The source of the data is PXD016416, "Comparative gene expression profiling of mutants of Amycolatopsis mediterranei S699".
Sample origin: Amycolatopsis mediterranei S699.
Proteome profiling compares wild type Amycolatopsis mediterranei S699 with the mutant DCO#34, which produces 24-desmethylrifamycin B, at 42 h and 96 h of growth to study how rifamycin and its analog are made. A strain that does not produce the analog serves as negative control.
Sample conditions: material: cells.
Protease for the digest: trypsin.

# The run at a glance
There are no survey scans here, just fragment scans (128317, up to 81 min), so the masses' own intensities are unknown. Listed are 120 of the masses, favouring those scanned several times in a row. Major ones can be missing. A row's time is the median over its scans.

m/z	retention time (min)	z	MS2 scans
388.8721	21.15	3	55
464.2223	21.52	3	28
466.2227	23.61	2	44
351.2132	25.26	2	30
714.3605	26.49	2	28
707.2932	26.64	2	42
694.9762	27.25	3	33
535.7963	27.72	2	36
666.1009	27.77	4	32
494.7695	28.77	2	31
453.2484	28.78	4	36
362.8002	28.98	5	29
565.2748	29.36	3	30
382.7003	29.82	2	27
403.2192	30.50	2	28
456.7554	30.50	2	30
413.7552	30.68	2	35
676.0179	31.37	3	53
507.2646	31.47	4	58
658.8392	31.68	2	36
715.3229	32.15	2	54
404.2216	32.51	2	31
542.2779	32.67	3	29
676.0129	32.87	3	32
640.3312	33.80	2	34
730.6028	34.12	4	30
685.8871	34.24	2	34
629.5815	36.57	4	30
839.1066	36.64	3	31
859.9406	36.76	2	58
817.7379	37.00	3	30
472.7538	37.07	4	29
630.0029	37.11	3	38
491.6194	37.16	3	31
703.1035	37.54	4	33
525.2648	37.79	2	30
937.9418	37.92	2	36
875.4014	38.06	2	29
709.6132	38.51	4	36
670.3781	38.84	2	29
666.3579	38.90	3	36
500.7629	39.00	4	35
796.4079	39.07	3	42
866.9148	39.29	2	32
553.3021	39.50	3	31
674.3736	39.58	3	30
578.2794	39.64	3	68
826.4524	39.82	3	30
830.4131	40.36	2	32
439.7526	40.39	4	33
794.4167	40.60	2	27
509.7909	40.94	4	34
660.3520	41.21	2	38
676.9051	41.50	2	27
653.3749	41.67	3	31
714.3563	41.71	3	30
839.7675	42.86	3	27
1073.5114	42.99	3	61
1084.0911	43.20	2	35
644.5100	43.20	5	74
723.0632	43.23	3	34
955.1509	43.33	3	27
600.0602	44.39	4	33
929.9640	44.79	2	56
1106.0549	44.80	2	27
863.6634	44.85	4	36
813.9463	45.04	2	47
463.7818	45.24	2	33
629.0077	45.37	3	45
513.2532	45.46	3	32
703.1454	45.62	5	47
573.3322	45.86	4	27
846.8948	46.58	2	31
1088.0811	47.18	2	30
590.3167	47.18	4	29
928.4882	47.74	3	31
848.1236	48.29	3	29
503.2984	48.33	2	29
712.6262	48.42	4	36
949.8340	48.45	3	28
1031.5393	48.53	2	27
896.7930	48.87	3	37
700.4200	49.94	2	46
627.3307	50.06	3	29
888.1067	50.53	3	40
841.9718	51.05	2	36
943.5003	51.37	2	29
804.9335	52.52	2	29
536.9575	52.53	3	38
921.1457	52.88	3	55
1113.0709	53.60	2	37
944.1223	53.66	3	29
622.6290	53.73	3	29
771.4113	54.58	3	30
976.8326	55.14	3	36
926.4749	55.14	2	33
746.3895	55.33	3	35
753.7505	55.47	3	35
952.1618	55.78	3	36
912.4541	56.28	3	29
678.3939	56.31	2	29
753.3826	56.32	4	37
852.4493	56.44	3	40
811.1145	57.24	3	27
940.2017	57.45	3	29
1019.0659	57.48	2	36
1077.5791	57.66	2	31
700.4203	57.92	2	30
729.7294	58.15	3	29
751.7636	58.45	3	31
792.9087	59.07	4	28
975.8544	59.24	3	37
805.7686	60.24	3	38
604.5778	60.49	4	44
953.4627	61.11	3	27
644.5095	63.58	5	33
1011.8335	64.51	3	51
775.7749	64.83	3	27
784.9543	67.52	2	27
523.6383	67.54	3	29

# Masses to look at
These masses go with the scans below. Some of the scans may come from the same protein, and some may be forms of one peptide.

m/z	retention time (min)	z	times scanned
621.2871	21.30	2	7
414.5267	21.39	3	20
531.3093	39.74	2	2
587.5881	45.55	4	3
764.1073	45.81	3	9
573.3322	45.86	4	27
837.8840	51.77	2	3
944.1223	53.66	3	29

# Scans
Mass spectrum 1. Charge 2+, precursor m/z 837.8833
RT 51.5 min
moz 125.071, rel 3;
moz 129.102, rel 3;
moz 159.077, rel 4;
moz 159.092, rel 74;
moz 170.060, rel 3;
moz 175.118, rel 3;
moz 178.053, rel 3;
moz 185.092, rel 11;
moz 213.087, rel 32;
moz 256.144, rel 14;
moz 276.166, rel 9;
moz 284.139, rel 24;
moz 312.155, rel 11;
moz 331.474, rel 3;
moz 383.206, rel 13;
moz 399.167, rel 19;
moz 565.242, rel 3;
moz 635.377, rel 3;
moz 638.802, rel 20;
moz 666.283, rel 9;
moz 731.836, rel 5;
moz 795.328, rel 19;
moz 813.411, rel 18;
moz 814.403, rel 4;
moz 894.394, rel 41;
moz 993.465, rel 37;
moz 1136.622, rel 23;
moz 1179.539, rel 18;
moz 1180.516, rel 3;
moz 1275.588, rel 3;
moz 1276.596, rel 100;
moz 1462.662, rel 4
Fragment assignments: y10 1276.596 | imm W 159.092 | y7 894.394 | y8 993.465 | b2 213.087 | int(PW) 284.139 | y10 2+ 638.802 | y6 795.328 | b3 399.167 | y9 1179.539 | int(PW-CO) 256.144 | int(PWV) 383.206 | a2 185.092 | y5 666.283 | y2 276.166 | y11 2+ 731.836 | y11 1462.662 | y1 175.118 | y4 565.242
Possible identities:
1) DPWPWVVETC(+57.02)ETR (confident)
Protein: Methyltransferase domain-containing protein (RAM_06735, A0A9R0U6Q4)

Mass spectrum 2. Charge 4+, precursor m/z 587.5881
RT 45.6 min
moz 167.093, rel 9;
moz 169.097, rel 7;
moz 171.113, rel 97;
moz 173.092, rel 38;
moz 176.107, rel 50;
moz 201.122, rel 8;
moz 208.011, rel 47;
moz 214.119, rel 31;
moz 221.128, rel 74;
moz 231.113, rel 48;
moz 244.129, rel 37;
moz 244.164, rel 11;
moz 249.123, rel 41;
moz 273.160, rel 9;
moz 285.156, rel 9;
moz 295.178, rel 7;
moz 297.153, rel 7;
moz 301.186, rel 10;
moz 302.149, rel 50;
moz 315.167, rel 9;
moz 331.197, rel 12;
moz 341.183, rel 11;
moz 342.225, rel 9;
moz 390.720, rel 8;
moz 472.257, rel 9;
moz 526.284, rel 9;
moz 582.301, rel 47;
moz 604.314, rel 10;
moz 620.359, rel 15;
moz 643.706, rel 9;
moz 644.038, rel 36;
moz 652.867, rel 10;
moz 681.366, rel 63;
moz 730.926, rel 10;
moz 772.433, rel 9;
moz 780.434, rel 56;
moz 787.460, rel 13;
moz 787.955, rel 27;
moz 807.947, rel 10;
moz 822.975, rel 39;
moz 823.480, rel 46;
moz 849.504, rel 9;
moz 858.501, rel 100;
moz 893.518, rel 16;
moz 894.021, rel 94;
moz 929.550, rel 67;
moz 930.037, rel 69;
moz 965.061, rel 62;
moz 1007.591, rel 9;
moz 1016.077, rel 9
Fragment assignments: y17 2+ 858.501 | b2 171.113 | y18 2+ 894.021 | int(FT-CO) 221.128 | y19 2+ 929.550 | y6 681.366 | y20 2+ 965.061 | y7 780.434 | int(FT-H2O) 231.113 | y5 582.301 | y16 2+ isotope 823.480 | int(FT) 249.123 | y16 2+ 822.975 | int(TA) 173.092 | int(TAA) 244.129 | int(AAA) 214.119 | y8 893.518 | y15 2+ 787.460 | y3 331.197 | y6 2+ 341.183 | y2 244.164 | y13 2+ 652.867 | y14 2+ 730.926 | int(AAAA) 285.156 | int(TAAA) 315.167 | b5-H2O 472.257 | y17-H2O 2+ 849.504 | y20 3+ 643.706 | y7 2+ 390.720 | int(SL) 201.122
Possible identities:
1) AVFTAAAAAIRPGGSLLVVGH(+57.02)SPK (likely)
Protein: Methyltransferase domain-containing protein (RAM_06735, A0A9R0U6Q4), if the peptide is right

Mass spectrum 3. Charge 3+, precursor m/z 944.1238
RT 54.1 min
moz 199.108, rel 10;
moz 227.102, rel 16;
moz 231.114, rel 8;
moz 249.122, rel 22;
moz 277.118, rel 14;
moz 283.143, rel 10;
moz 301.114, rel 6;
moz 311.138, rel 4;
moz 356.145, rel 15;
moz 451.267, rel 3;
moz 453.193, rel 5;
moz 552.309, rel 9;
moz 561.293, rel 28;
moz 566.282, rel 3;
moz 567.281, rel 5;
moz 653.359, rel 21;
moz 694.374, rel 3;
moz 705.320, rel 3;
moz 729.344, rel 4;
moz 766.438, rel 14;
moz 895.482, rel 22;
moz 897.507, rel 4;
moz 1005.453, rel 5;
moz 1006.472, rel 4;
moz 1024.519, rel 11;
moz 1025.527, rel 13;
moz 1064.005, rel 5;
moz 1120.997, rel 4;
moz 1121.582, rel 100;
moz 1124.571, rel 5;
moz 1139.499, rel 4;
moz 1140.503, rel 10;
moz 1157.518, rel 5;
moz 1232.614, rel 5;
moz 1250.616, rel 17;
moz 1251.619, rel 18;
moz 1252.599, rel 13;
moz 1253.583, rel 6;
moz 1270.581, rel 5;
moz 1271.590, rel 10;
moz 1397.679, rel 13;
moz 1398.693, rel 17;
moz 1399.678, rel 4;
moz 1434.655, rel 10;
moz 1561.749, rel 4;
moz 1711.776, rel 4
Fragment assignments: y9 1121.582 | y9 2+ 561.293 | a2 249.122 | y7 895.482 | y5 653.359 | y10 isotope 1251.619 | y11 isotope 1398.693 | y10 1250.616 | int(PE) 227.102 | int(PEE) 356.145 | b2 277.118 | y6 766.438 | b11-H2O 1252.599 | y11 1397.679 | y8 isotope 1025.527 | y8 1024.519 | int(YF-CO) 283.143 | int(PE-CO) 199.108 | b10-NH3 1140.503 | y4 552.309 | int(DGQ) 301.114 | b11-NH3 1253.583 | b10 1157.518 | int(PPEE) 453.193 | y10-H2O 1232.614 | b11 1270.581 | int(PPEELY) 729.344 | int(YF) 311.138 | y16-NH3 2+ 1006.472 | b10-H2O 1139.499 | int(PPEEL) 566.282 | y3 451.267 | b6 705.320
Possible identities:
1) EFDGQKPPEELYFEPEEITTYLR (confident)
Protein: Methyltransferase domain-containing protein (RAM_06735, A0A9R0U6Q4)

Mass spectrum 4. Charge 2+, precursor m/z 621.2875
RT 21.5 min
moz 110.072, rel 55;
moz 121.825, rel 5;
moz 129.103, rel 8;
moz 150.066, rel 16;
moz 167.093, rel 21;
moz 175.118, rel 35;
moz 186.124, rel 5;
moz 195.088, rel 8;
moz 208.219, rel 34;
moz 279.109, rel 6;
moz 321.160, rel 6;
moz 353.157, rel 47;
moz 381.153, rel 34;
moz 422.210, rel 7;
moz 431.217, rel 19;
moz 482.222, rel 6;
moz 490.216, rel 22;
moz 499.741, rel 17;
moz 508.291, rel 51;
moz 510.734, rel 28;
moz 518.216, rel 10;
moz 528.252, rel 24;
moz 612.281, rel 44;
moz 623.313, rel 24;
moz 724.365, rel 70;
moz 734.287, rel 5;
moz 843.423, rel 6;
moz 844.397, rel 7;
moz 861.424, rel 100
Fragment assignments: y7 861.424 | y6 724.365 | imm H 110.072 | y4 508.291 | a4 353.157 | precursor-H2O 2+ 612.281 | y1 175.118 | b4 381.153 | y9 2+ 528.252 | y5 623.313 | a5 490.216 | int(GH-CO) 167.093 | y7 2+ 431.217 | y8 2+ 499.741 | b5 518.216 | int(GH) 195.088 | y7-NH3 844.397 | y7-H2O 2+ 422.210 | y2-NH3 321.160 | y7-H2O 843.423 | b7 734.287
Possible identities:
1) GEGHHTDAVYR (confident)
Protein: Methyltransferase domain-containing protein (RAM_06735, A0A9R0U6Q4)

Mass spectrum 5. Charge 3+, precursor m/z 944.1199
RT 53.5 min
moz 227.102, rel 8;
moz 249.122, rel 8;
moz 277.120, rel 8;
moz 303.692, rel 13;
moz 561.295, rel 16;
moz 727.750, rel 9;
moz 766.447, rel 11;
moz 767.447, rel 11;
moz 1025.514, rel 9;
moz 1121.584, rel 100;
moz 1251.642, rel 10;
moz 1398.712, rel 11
The same precursor as scan 3. The peaks in common include that scan's b2, y6, y9 and y9 2+.
Fragment assignments: y9 1121.584 | y9 2+ 561.295 | y6 766.447 | b2 277.120 | int(PE) 227.102 | a2 249.122
Possible identities:
1) EFDGQKPPEELYFEPEEITTYLR (possible)
Protein: Methyltransferase domain-containing protein (RAM_06735, A0A9R0U6Q4), if the peptide is right

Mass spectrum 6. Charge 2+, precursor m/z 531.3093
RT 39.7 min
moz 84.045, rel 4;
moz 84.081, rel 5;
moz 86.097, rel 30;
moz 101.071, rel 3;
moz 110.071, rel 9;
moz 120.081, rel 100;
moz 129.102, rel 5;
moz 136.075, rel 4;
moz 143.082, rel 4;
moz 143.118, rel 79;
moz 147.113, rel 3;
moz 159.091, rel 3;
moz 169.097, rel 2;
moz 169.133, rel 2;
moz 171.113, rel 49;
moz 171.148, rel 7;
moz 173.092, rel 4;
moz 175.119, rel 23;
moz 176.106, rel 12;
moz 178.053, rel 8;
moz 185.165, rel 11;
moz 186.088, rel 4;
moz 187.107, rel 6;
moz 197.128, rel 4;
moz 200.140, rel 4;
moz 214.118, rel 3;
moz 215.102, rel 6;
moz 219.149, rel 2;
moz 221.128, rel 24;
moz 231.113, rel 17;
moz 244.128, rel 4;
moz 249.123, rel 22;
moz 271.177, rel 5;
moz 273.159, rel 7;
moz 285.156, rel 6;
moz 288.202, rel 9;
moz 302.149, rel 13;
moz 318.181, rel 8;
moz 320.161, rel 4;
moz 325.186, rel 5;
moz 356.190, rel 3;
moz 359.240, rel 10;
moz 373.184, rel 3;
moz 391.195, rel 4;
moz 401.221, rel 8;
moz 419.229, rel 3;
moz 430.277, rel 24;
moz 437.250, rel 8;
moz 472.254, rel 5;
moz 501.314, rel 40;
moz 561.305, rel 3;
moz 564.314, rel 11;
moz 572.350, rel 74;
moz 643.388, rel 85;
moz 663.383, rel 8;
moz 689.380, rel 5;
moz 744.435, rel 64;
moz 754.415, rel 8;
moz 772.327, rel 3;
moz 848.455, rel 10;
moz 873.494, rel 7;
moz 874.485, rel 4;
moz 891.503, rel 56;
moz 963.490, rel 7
Fragment assignments: imm F 120.081 | y7 643.388 | a2 143.118 | y6 572.350 | y8 744.435 | y9 891.503 | b2 171.113 | y5 501.314 | imm L/I 86.097 | int(FT-CO) 221.128 | y4 430.277 | y1 175.119 | int(FT) 249.123 | int(FT-H2O) 231.113 | int(FTA-H2O) 302.149 | y3 359.240 | y2 288.202 | b3 318.181 | y9-H2O 2+ 437.250 | b4-H2O 401.221 | y9-H2O 873.494 | int(AAAA) 285.156 | y2-NH3 271.177 | b5-H2O 472.254 | int(FTA) 320.161 | int(TAA) 244.128 | int(AA) 143.082 | int(TA) 173.092 | int(FTAA) 391.195 | y9-NH3 874.485 | b6 561.305 | b4 419.229 | int(AAA) 214.118
Possible identities:
1) AVFTAAAAAIR (confident)
Protein: Methyltransferase domain-containing protein (RAM_06735, A0A9R0U6Q4)

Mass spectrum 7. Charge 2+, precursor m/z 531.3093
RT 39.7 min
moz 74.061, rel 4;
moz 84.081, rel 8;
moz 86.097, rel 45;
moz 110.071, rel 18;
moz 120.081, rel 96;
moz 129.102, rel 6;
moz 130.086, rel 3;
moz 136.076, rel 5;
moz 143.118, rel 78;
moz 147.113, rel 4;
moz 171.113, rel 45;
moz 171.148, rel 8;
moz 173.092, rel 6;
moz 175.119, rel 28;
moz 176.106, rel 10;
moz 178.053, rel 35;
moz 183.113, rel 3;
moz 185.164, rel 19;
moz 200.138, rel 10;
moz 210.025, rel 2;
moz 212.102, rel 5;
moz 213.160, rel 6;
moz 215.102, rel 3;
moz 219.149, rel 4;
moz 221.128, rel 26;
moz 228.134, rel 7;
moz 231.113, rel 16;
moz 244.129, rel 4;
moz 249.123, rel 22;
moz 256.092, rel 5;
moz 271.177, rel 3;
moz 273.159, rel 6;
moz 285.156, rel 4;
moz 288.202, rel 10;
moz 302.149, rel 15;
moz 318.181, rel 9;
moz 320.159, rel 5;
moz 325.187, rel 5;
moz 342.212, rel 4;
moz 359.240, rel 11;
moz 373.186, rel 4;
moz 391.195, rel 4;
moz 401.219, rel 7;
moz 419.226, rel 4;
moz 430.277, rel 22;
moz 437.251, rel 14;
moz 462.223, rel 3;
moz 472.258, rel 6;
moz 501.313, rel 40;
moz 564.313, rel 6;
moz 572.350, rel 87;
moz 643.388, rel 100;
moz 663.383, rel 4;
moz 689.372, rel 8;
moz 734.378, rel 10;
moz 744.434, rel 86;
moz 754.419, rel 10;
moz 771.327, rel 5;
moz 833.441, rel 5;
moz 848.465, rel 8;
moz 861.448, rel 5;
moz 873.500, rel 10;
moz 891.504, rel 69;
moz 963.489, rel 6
Same precursor as scan 6 and at about the same time. Recurring here: scan 6's y2, y3, y4, y5, y6, y7, y8 and y9.
Fragment assignments: y7 643.388 | imm F 120.081 | y6 572.350 | y8 744.434 | a2 143.118 | y9 891.504 | b2 171.113 | imm L/I 86.097 | y5 501.313 | y1 175.119 | int(FT-CO) 221.128 | y4 430.277 | int(FT) 249.123 | int(FT-H2O) 231.113 | int(FTA-H2O) 302.149 | y9-H2O 2+ 437.251 | y3 359.240 | y2 288.202 | y9-H2O 873.500 | b3 318.181 | b4-H2O 401.219 | int(TA) 173.092 | b5-H2O 472.258 | int(FTA) 320.159 | int(AAAA) 285.156 | int(TAA) 244.129 | imm T 74.061 | b4 419.226 | int(FTAA) 391.195 | y3-NH3 342.212 | y2-NH3 271.177
Possible identities:
1) AVFTAAAAAIR (confident)
Protein: Methyltransferase domain-containing protein (RAM_06735, A0A9R0U6Q4)

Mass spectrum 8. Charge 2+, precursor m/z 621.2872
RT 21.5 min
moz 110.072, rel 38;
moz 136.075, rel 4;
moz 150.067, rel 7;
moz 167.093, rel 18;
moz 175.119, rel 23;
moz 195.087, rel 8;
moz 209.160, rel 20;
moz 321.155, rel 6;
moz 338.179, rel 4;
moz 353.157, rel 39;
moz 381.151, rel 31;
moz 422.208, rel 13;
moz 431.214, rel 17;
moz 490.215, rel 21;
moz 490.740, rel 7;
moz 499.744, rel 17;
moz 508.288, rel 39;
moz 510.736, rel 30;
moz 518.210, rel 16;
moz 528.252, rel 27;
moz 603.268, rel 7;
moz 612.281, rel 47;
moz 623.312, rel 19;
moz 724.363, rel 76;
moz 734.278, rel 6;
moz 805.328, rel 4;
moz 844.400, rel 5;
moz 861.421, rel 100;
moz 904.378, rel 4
The same precursor as scan 4 and at about the same time. The peaks in common include scan 4's y1, y4, y5, y6, y7, y7 2+, y8 2+ and y9 2+.
Fragment assignments: y7 861.421 | y6 724.363 | precursor-H2O 2+ 612.281 | a4 353.157 | y4 508.288 | imm H 110.072 | b4 381.151 | y9 2+ 528.252 | y1 175.119 | a5 490.215 | y5 623.312 | int(GH-CO) 167.093 | y8 2+ 499.744 | y7 2+ 431.214 | b5 518.210 | y7-H2O 2+ 422.208 | int(GH) 195.087 | y8-H2O 2+ 490.740 | y2-NH3 321.155 | b7 734.278 | y7-NH3 844.400 | b9 904.378 | y2 338.179 | b8 805.328 | imm Y 136.075
Possible identities:
1) GEGHHTDAVYR (confident)
Protein: Methyltransferase domain-containing protein (RAM_06735, A0A9R0U6Q4)

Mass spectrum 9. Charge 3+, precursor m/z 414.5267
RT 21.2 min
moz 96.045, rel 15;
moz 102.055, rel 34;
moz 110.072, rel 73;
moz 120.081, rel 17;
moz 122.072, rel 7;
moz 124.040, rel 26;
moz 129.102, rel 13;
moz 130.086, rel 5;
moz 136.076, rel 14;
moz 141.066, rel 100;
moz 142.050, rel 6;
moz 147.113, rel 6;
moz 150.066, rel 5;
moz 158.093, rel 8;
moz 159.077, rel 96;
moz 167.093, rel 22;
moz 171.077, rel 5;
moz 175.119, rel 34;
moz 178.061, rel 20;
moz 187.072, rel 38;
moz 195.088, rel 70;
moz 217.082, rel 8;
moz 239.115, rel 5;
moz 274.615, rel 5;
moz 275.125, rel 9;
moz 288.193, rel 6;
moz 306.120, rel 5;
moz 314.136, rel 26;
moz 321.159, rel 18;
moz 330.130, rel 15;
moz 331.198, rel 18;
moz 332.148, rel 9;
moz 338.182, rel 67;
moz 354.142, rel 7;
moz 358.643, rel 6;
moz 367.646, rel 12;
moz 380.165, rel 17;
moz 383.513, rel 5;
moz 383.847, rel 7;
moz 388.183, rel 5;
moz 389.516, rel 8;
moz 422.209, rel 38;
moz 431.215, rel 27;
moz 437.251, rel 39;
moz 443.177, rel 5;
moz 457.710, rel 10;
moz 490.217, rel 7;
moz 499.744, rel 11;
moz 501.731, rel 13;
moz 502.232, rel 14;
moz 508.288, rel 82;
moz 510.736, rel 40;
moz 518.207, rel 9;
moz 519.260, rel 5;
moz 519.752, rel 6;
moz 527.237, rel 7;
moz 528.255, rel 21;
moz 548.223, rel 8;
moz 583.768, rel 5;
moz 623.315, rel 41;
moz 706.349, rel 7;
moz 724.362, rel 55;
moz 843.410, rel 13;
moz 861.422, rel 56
Same neutral mass as scan 8, at another charge and at about the same time. Shared peaks include that scan's y2, y4, y5, y6, y7, y7 2+, y8 2+ and y9 2+.
Fragment assignments: a2 159.077 | y4 508.288 | imm H 110.072 | int(GH) 195.088 | y2 338.182 | y7 861.422 | y6 724.362 | y5 623.315 | y3 437.251 | b2 187.072 | y7-H2O 2+ 422.209 | imm E 102.055 | y1 175.119 | y7 2+ 431.215 | int(GH-CO) 167.093 | y9 2+ 528.255 | y2-NH3 321.159 | imm Y 136.076 | y7-H2O 843.410 | b7 2+ 367.646 | y8 2+ 499.744 | b5 518.207 | int(HH) 275.125 | int(GHH) 332.148 | int(TD) 217.082 | y1-NH3 158.093 | int(HTD) 354.142 | a5 490.217 | y6-H2O 706.349 | b7-H2O 2+ 358.643 | int(HT) 239.115 | y10-H2O 2+ 583.768
Possible identities:
1) GEGHHTDAVYR (confident)
Protein: Methyltransferase domain-containing protein (RAM_06735, A0A9R0U6Q4)

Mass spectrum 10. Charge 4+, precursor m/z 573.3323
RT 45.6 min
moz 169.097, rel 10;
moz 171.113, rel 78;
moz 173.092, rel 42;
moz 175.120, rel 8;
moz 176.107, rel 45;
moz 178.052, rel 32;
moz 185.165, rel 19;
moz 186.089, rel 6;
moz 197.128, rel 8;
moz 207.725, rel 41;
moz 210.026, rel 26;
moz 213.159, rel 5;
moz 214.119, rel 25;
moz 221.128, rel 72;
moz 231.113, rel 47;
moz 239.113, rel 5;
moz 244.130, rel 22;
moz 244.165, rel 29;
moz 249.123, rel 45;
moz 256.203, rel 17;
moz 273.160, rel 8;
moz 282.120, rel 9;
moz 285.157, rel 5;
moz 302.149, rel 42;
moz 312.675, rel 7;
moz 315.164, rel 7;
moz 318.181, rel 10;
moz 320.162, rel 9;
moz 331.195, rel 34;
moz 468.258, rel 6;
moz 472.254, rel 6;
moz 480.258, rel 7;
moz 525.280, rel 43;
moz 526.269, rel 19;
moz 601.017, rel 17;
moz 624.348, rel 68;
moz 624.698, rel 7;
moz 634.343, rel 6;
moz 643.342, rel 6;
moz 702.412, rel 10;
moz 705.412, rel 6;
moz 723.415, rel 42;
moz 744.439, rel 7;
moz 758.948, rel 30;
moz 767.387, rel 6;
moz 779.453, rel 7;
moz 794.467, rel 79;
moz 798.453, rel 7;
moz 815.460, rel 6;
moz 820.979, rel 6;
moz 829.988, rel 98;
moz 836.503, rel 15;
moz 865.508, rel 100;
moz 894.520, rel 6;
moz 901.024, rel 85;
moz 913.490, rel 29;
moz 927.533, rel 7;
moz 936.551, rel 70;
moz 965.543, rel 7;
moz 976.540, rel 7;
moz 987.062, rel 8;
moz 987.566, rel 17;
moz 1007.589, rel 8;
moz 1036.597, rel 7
Fragment assignments: y18 2+ 865.508 | y17 2+ 829.988 | y19 2+ 901.024 | y16 2+ 794.467 | b2 171.113 | int(FT-CO) 221.128 | y20 2+ 936.551 | y6 624.348 | int(FT-H2O) 231.113 | int(FT) 249.123 | y5 525.280 | int(FTA-H2O) 302.149 | y7 723.415 | int(TA) 173.092 | y3 331.195 | y15 2+ 758.948 | y2 244.165 | int(AAA) 214.119 | int(TAA) 244.130 | int(LV-CO) 185.165 | y19 3+ 601.017 | y21 2+ isotope 987.566 | y8 836.503 | y14 2+ 702.412 | b3 318.181 | int(GHS) 282.120 | int(FTA) 320.162 | y21 2+ 987.062 | y20 3+ 624.698 | y10 1036.597 | y6 2+ 312.675 | int(TAAA) 315.164 | y20-H2O 2+ 927.533 | y4 468.258 | y7-H2O 705.412 | y17-H2O 2+ 820.979 | b5-H2O 472.254 | int(AAAA) 285.157 | int(LV) 213.159
Possible identities:
1) AVFTAAAAAIRPGGSLLVVGHSPK (confident)
Protein: Methyltransferase domain-containing protein (RAM_06735, A0A9R0U6Q4)

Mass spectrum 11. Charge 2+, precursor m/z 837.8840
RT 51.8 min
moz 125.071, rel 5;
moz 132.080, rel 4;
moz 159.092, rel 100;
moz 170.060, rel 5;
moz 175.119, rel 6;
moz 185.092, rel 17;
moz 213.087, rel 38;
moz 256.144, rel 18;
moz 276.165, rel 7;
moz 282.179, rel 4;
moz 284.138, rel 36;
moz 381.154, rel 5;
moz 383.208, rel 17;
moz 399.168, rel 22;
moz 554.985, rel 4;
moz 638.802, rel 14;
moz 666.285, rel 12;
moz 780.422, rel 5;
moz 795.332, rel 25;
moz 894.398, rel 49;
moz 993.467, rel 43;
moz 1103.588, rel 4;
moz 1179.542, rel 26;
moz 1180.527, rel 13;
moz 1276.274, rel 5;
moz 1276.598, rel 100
The same precursor as scan 1 and at about the same time. Recurring here: scan 1's y2, y5, y6, y7, y8, y9, y10 and y10 2+.
Fragment assignments: y10 1276.598 | imm W 159.092 | y7 894.398 | y8 993.467 | b2 213.087 | int(PW) 284.138 | y9 1179.542 | y6 795.332 | b3 399.168 | int(PW-CO) 256.144 | a2 185.092 | int(PWV) 383.208 | y10 2+ 638.802 | y5 666.285 | y2 276.165 | y1 175.119 | b3-H2O 381.154
Possible identities:
1) DPWPWVVETC(+57.02)ETR (confident)
Protein: Methyltransferase domain-containing protein (RAM_06735, A0A9R0U6Q4)

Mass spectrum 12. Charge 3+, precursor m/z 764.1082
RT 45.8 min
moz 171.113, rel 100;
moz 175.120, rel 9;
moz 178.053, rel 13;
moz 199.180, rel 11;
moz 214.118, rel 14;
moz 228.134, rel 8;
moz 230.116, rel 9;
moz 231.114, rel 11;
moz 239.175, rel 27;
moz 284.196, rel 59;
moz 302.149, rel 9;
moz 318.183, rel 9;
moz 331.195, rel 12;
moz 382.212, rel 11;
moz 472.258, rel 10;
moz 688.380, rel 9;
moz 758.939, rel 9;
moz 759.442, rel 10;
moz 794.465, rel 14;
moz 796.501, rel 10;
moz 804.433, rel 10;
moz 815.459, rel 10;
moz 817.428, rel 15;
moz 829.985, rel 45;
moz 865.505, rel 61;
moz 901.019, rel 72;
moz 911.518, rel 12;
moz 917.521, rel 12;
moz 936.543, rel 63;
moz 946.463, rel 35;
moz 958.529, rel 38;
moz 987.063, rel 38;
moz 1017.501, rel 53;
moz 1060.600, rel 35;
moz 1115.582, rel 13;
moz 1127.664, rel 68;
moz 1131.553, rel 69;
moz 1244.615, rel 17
The same neutral mass as scan 10, at another charge and at about the same time. The peaks in common include that scan's y3, y15 2+, y16 2+, y17 2+, y18 2+, y19 2+, y20 2+ and y21 2+.
Fragment assignments: b2 171.113 | y19 2+ 901.019 | y20 2+ 936.543 | y18 2+ 865.505 | y17 2+ 829.985 | y21 2+ 987.063 | y22 2+ 1060.600 | int(AAA) 214.118 | y16 2+ 794.465 | y3 331.195 | b5-H2O 472.258 | y15 2+ isotope 759.442 | y15 2+ 758.939 | b3 318.183
Possible identities:
1) AVFTAAAAAIRPGGSLLVVGHSPK (probable)
Protein: Methyltransferase domain-containing protein (RAM_06735, A0A9R0U6Q4)
Probably mixed in: VALLNAEEEVELAK, charge 2, m/z 764.42; its peaks: b3 284.196 | y6 688.380 | y7 817.428 | y8 946.463 | y9 1017.501 | y10 1131.553

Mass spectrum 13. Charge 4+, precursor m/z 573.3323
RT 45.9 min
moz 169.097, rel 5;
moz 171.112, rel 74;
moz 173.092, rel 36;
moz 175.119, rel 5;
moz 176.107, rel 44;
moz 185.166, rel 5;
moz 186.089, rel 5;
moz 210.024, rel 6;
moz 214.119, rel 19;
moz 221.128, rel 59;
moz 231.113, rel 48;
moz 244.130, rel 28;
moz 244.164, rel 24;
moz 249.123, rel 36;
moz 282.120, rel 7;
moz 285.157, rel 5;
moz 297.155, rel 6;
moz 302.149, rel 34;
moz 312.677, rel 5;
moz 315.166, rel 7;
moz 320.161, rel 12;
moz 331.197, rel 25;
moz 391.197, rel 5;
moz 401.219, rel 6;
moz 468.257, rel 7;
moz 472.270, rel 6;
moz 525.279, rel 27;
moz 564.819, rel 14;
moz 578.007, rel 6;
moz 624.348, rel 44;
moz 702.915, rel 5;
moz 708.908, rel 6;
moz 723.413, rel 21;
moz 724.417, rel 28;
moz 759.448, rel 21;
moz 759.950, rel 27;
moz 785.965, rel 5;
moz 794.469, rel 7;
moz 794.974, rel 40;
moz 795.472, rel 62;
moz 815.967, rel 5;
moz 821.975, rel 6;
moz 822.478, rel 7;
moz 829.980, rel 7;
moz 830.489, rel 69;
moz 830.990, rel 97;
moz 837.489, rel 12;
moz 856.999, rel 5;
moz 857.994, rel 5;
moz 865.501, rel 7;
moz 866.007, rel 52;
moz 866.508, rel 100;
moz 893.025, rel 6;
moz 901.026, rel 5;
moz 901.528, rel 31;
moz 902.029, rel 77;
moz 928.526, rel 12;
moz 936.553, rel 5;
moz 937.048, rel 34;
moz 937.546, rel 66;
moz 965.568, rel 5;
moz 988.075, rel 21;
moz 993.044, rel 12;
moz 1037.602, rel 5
The same precursor as scan 10 and at about the same time. The peaks in common include scan 10's y6, y6 2+, y7, y16 2+, y17 2+, y18 2+, y19 2+ and y20 2+.
Fragment assignments: b2 171.112 | y6 624.348 | y5 525.279 | y3 331.197 | y2 244.164 | y7 723.413 | y16 2+ 794.469 | y4 468.257 | y18 2+ 865.501 | y17 2+ 829.980 | b4-H2O 401.219 | y16-NH3 2+ 785.965 | y18-NH3 2+ 856.999 | y6 2+ 312.677 | y20 2+ 936.553 | y19 2+ 901.026
Possible identities:
1) AVFTAAAAAIRPGGSLLVVGHSPK (confident)
Protein: Methyltransferase domain-containing protein (RAM_06735, A0A9R0U6Q4)

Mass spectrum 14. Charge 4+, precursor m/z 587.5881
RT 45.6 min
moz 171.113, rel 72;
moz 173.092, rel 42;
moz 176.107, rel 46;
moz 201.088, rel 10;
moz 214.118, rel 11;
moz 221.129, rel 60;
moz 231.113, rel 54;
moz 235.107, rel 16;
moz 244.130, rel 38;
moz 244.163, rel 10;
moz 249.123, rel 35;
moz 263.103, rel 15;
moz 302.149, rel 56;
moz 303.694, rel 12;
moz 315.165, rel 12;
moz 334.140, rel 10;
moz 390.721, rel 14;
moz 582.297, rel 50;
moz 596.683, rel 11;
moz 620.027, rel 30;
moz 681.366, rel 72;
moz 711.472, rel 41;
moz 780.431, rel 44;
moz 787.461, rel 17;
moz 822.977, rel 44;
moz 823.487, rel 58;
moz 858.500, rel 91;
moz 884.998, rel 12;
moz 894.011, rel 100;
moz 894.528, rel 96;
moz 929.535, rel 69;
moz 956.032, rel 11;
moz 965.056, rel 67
Fragment assignments: y18 2+ 894.011 | y17 2+ 858.500 | b2 171.113 | y6 681.366 | y19 2+ 929.535 | y20 2+ 965.056 | int(FT-CO) 221.129 | int(FT-H2O) 231.113 | y5 582.297 | y7 780.431 | y16 2+ 822.977 | int(TA) 173.092 | int(TAA) 244.130 | int(FT) 249.123 | y19 3+ 620.027 | y15 2+ 787.461 | y7 2+ 390.721 | int(TAAA) 315.165 | y18-H2O 2+ 884.998 | int(AAA) 214.118 | y2 244.163
Possible identities:
1) AVFTAAAAAIRPGGSLLVVGH(+57.02)SPK (unlikely)
Protein: Methyltransferase domain-containing protein (RAM_06735, A0A9R0U6Q4), if the peptide is right

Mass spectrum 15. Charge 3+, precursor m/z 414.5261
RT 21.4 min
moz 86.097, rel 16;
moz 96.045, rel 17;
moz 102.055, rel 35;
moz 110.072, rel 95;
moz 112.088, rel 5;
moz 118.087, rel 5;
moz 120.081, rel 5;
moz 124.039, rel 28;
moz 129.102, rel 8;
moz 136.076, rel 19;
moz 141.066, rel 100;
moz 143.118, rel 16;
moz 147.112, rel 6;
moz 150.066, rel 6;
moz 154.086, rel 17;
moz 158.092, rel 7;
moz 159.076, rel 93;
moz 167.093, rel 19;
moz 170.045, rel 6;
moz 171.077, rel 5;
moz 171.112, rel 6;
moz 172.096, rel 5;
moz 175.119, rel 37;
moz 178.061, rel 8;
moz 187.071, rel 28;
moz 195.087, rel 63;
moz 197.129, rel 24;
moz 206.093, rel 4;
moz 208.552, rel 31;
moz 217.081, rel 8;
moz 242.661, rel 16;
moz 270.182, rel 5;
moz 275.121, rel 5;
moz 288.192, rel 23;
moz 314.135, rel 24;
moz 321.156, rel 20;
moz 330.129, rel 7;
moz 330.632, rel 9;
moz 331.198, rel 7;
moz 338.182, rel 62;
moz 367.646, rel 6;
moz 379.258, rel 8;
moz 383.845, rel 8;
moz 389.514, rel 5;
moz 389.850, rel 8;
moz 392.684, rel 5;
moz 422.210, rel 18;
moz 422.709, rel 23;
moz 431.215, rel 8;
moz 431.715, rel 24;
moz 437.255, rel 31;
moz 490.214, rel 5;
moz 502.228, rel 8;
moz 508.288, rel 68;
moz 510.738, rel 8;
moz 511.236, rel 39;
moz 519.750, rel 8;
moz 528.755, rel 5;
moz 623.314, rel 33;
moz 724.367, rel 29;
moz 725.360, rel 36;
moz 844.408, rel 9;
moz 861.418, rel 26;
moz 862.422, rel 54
Same precursor as scan 9 and at about the same time. Shared peaks include scan 9's y1, y2, y3, y4, y5, y6, y7 and y7 2+.
Fragment assignments: imm H 110.072 | a2 159.076 | y4 508.288 | int(GH) 195.087 | y2 338.182 | y1 175.119 | imm E 102.055 | y5 623.314 | y3 437.255 | y6 724.367 | b2 187.071 | y7 861.418 | y2-NH3 321.156 | int(GH-CO) 167.093 | imm Y 136.076 | y7-H2O 2+ 422.210 | int(AV-CO) 143.118 | int(TD) 217.081 | y7 2+ 431.215 | y1-NH3 158.092 | int(AV) 171.112 | b7 2+ 367.646 | imm R-NH3 112.088
Possible identities:
1) GEGHHTDAVYR (confident)
Protein: Methyltransferase domain-containing protein (RAM_06735, A0A9R0U6Q4)

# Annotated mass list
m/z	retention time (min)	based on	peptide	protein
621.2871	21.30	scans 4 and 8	GEGHHTDAVYR	Methyltransferase domain-containing protein (A0A9R0U6Q4)
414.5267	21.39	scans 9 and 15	GEGHHTDAVYR	Methyltransferase domain-containing protein (A0A9R0U6Q4)
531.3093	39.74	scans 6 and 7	AVFTAAAAAIR	Methyltransferase domain-containing protein (A0A9R0U6Q4)
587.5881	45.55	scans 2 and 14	AVFTAAAAAIRPGGSLLVVGH(+57.02)SPK (uncertain)	Methyltransferase domain-containing protein (A0A9R0U6Q4), if the peptide is right
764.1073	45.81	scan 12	AVFTAAAAAIRPGGSLLVVGHSPK	Methyltransferase domain-containing protein (A0A9R0U6Q4)
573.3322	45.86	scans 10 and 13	AVFTAAAAAIRPGGSLLVVGHSPK	Methyltransferase domain-containing protein (A0A9R0U6Q4)
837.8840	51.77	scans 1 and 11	DPWPWVVETC(+57.02)ETR	Methyltransferase domain-containing protein (A0A9R0U6Q4)
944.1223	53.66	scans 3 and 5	EFDGQKPPEELYFEPEEITTYLR	Methyltransferase domain-containing protein (A0A9R0U6Q4)

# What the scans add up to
- Scans 1, 3, 4, 6, 7, 8, 9, 10, 11, 12, 13 and 15: 5 peptides of Methyltransferase domain-containing protein (RAM_06735, A0A9R0U6Q4). These scans cover residues 128-151 and 155-201 of its 207 residues. Scans 2, 5 and 14 may belong here too.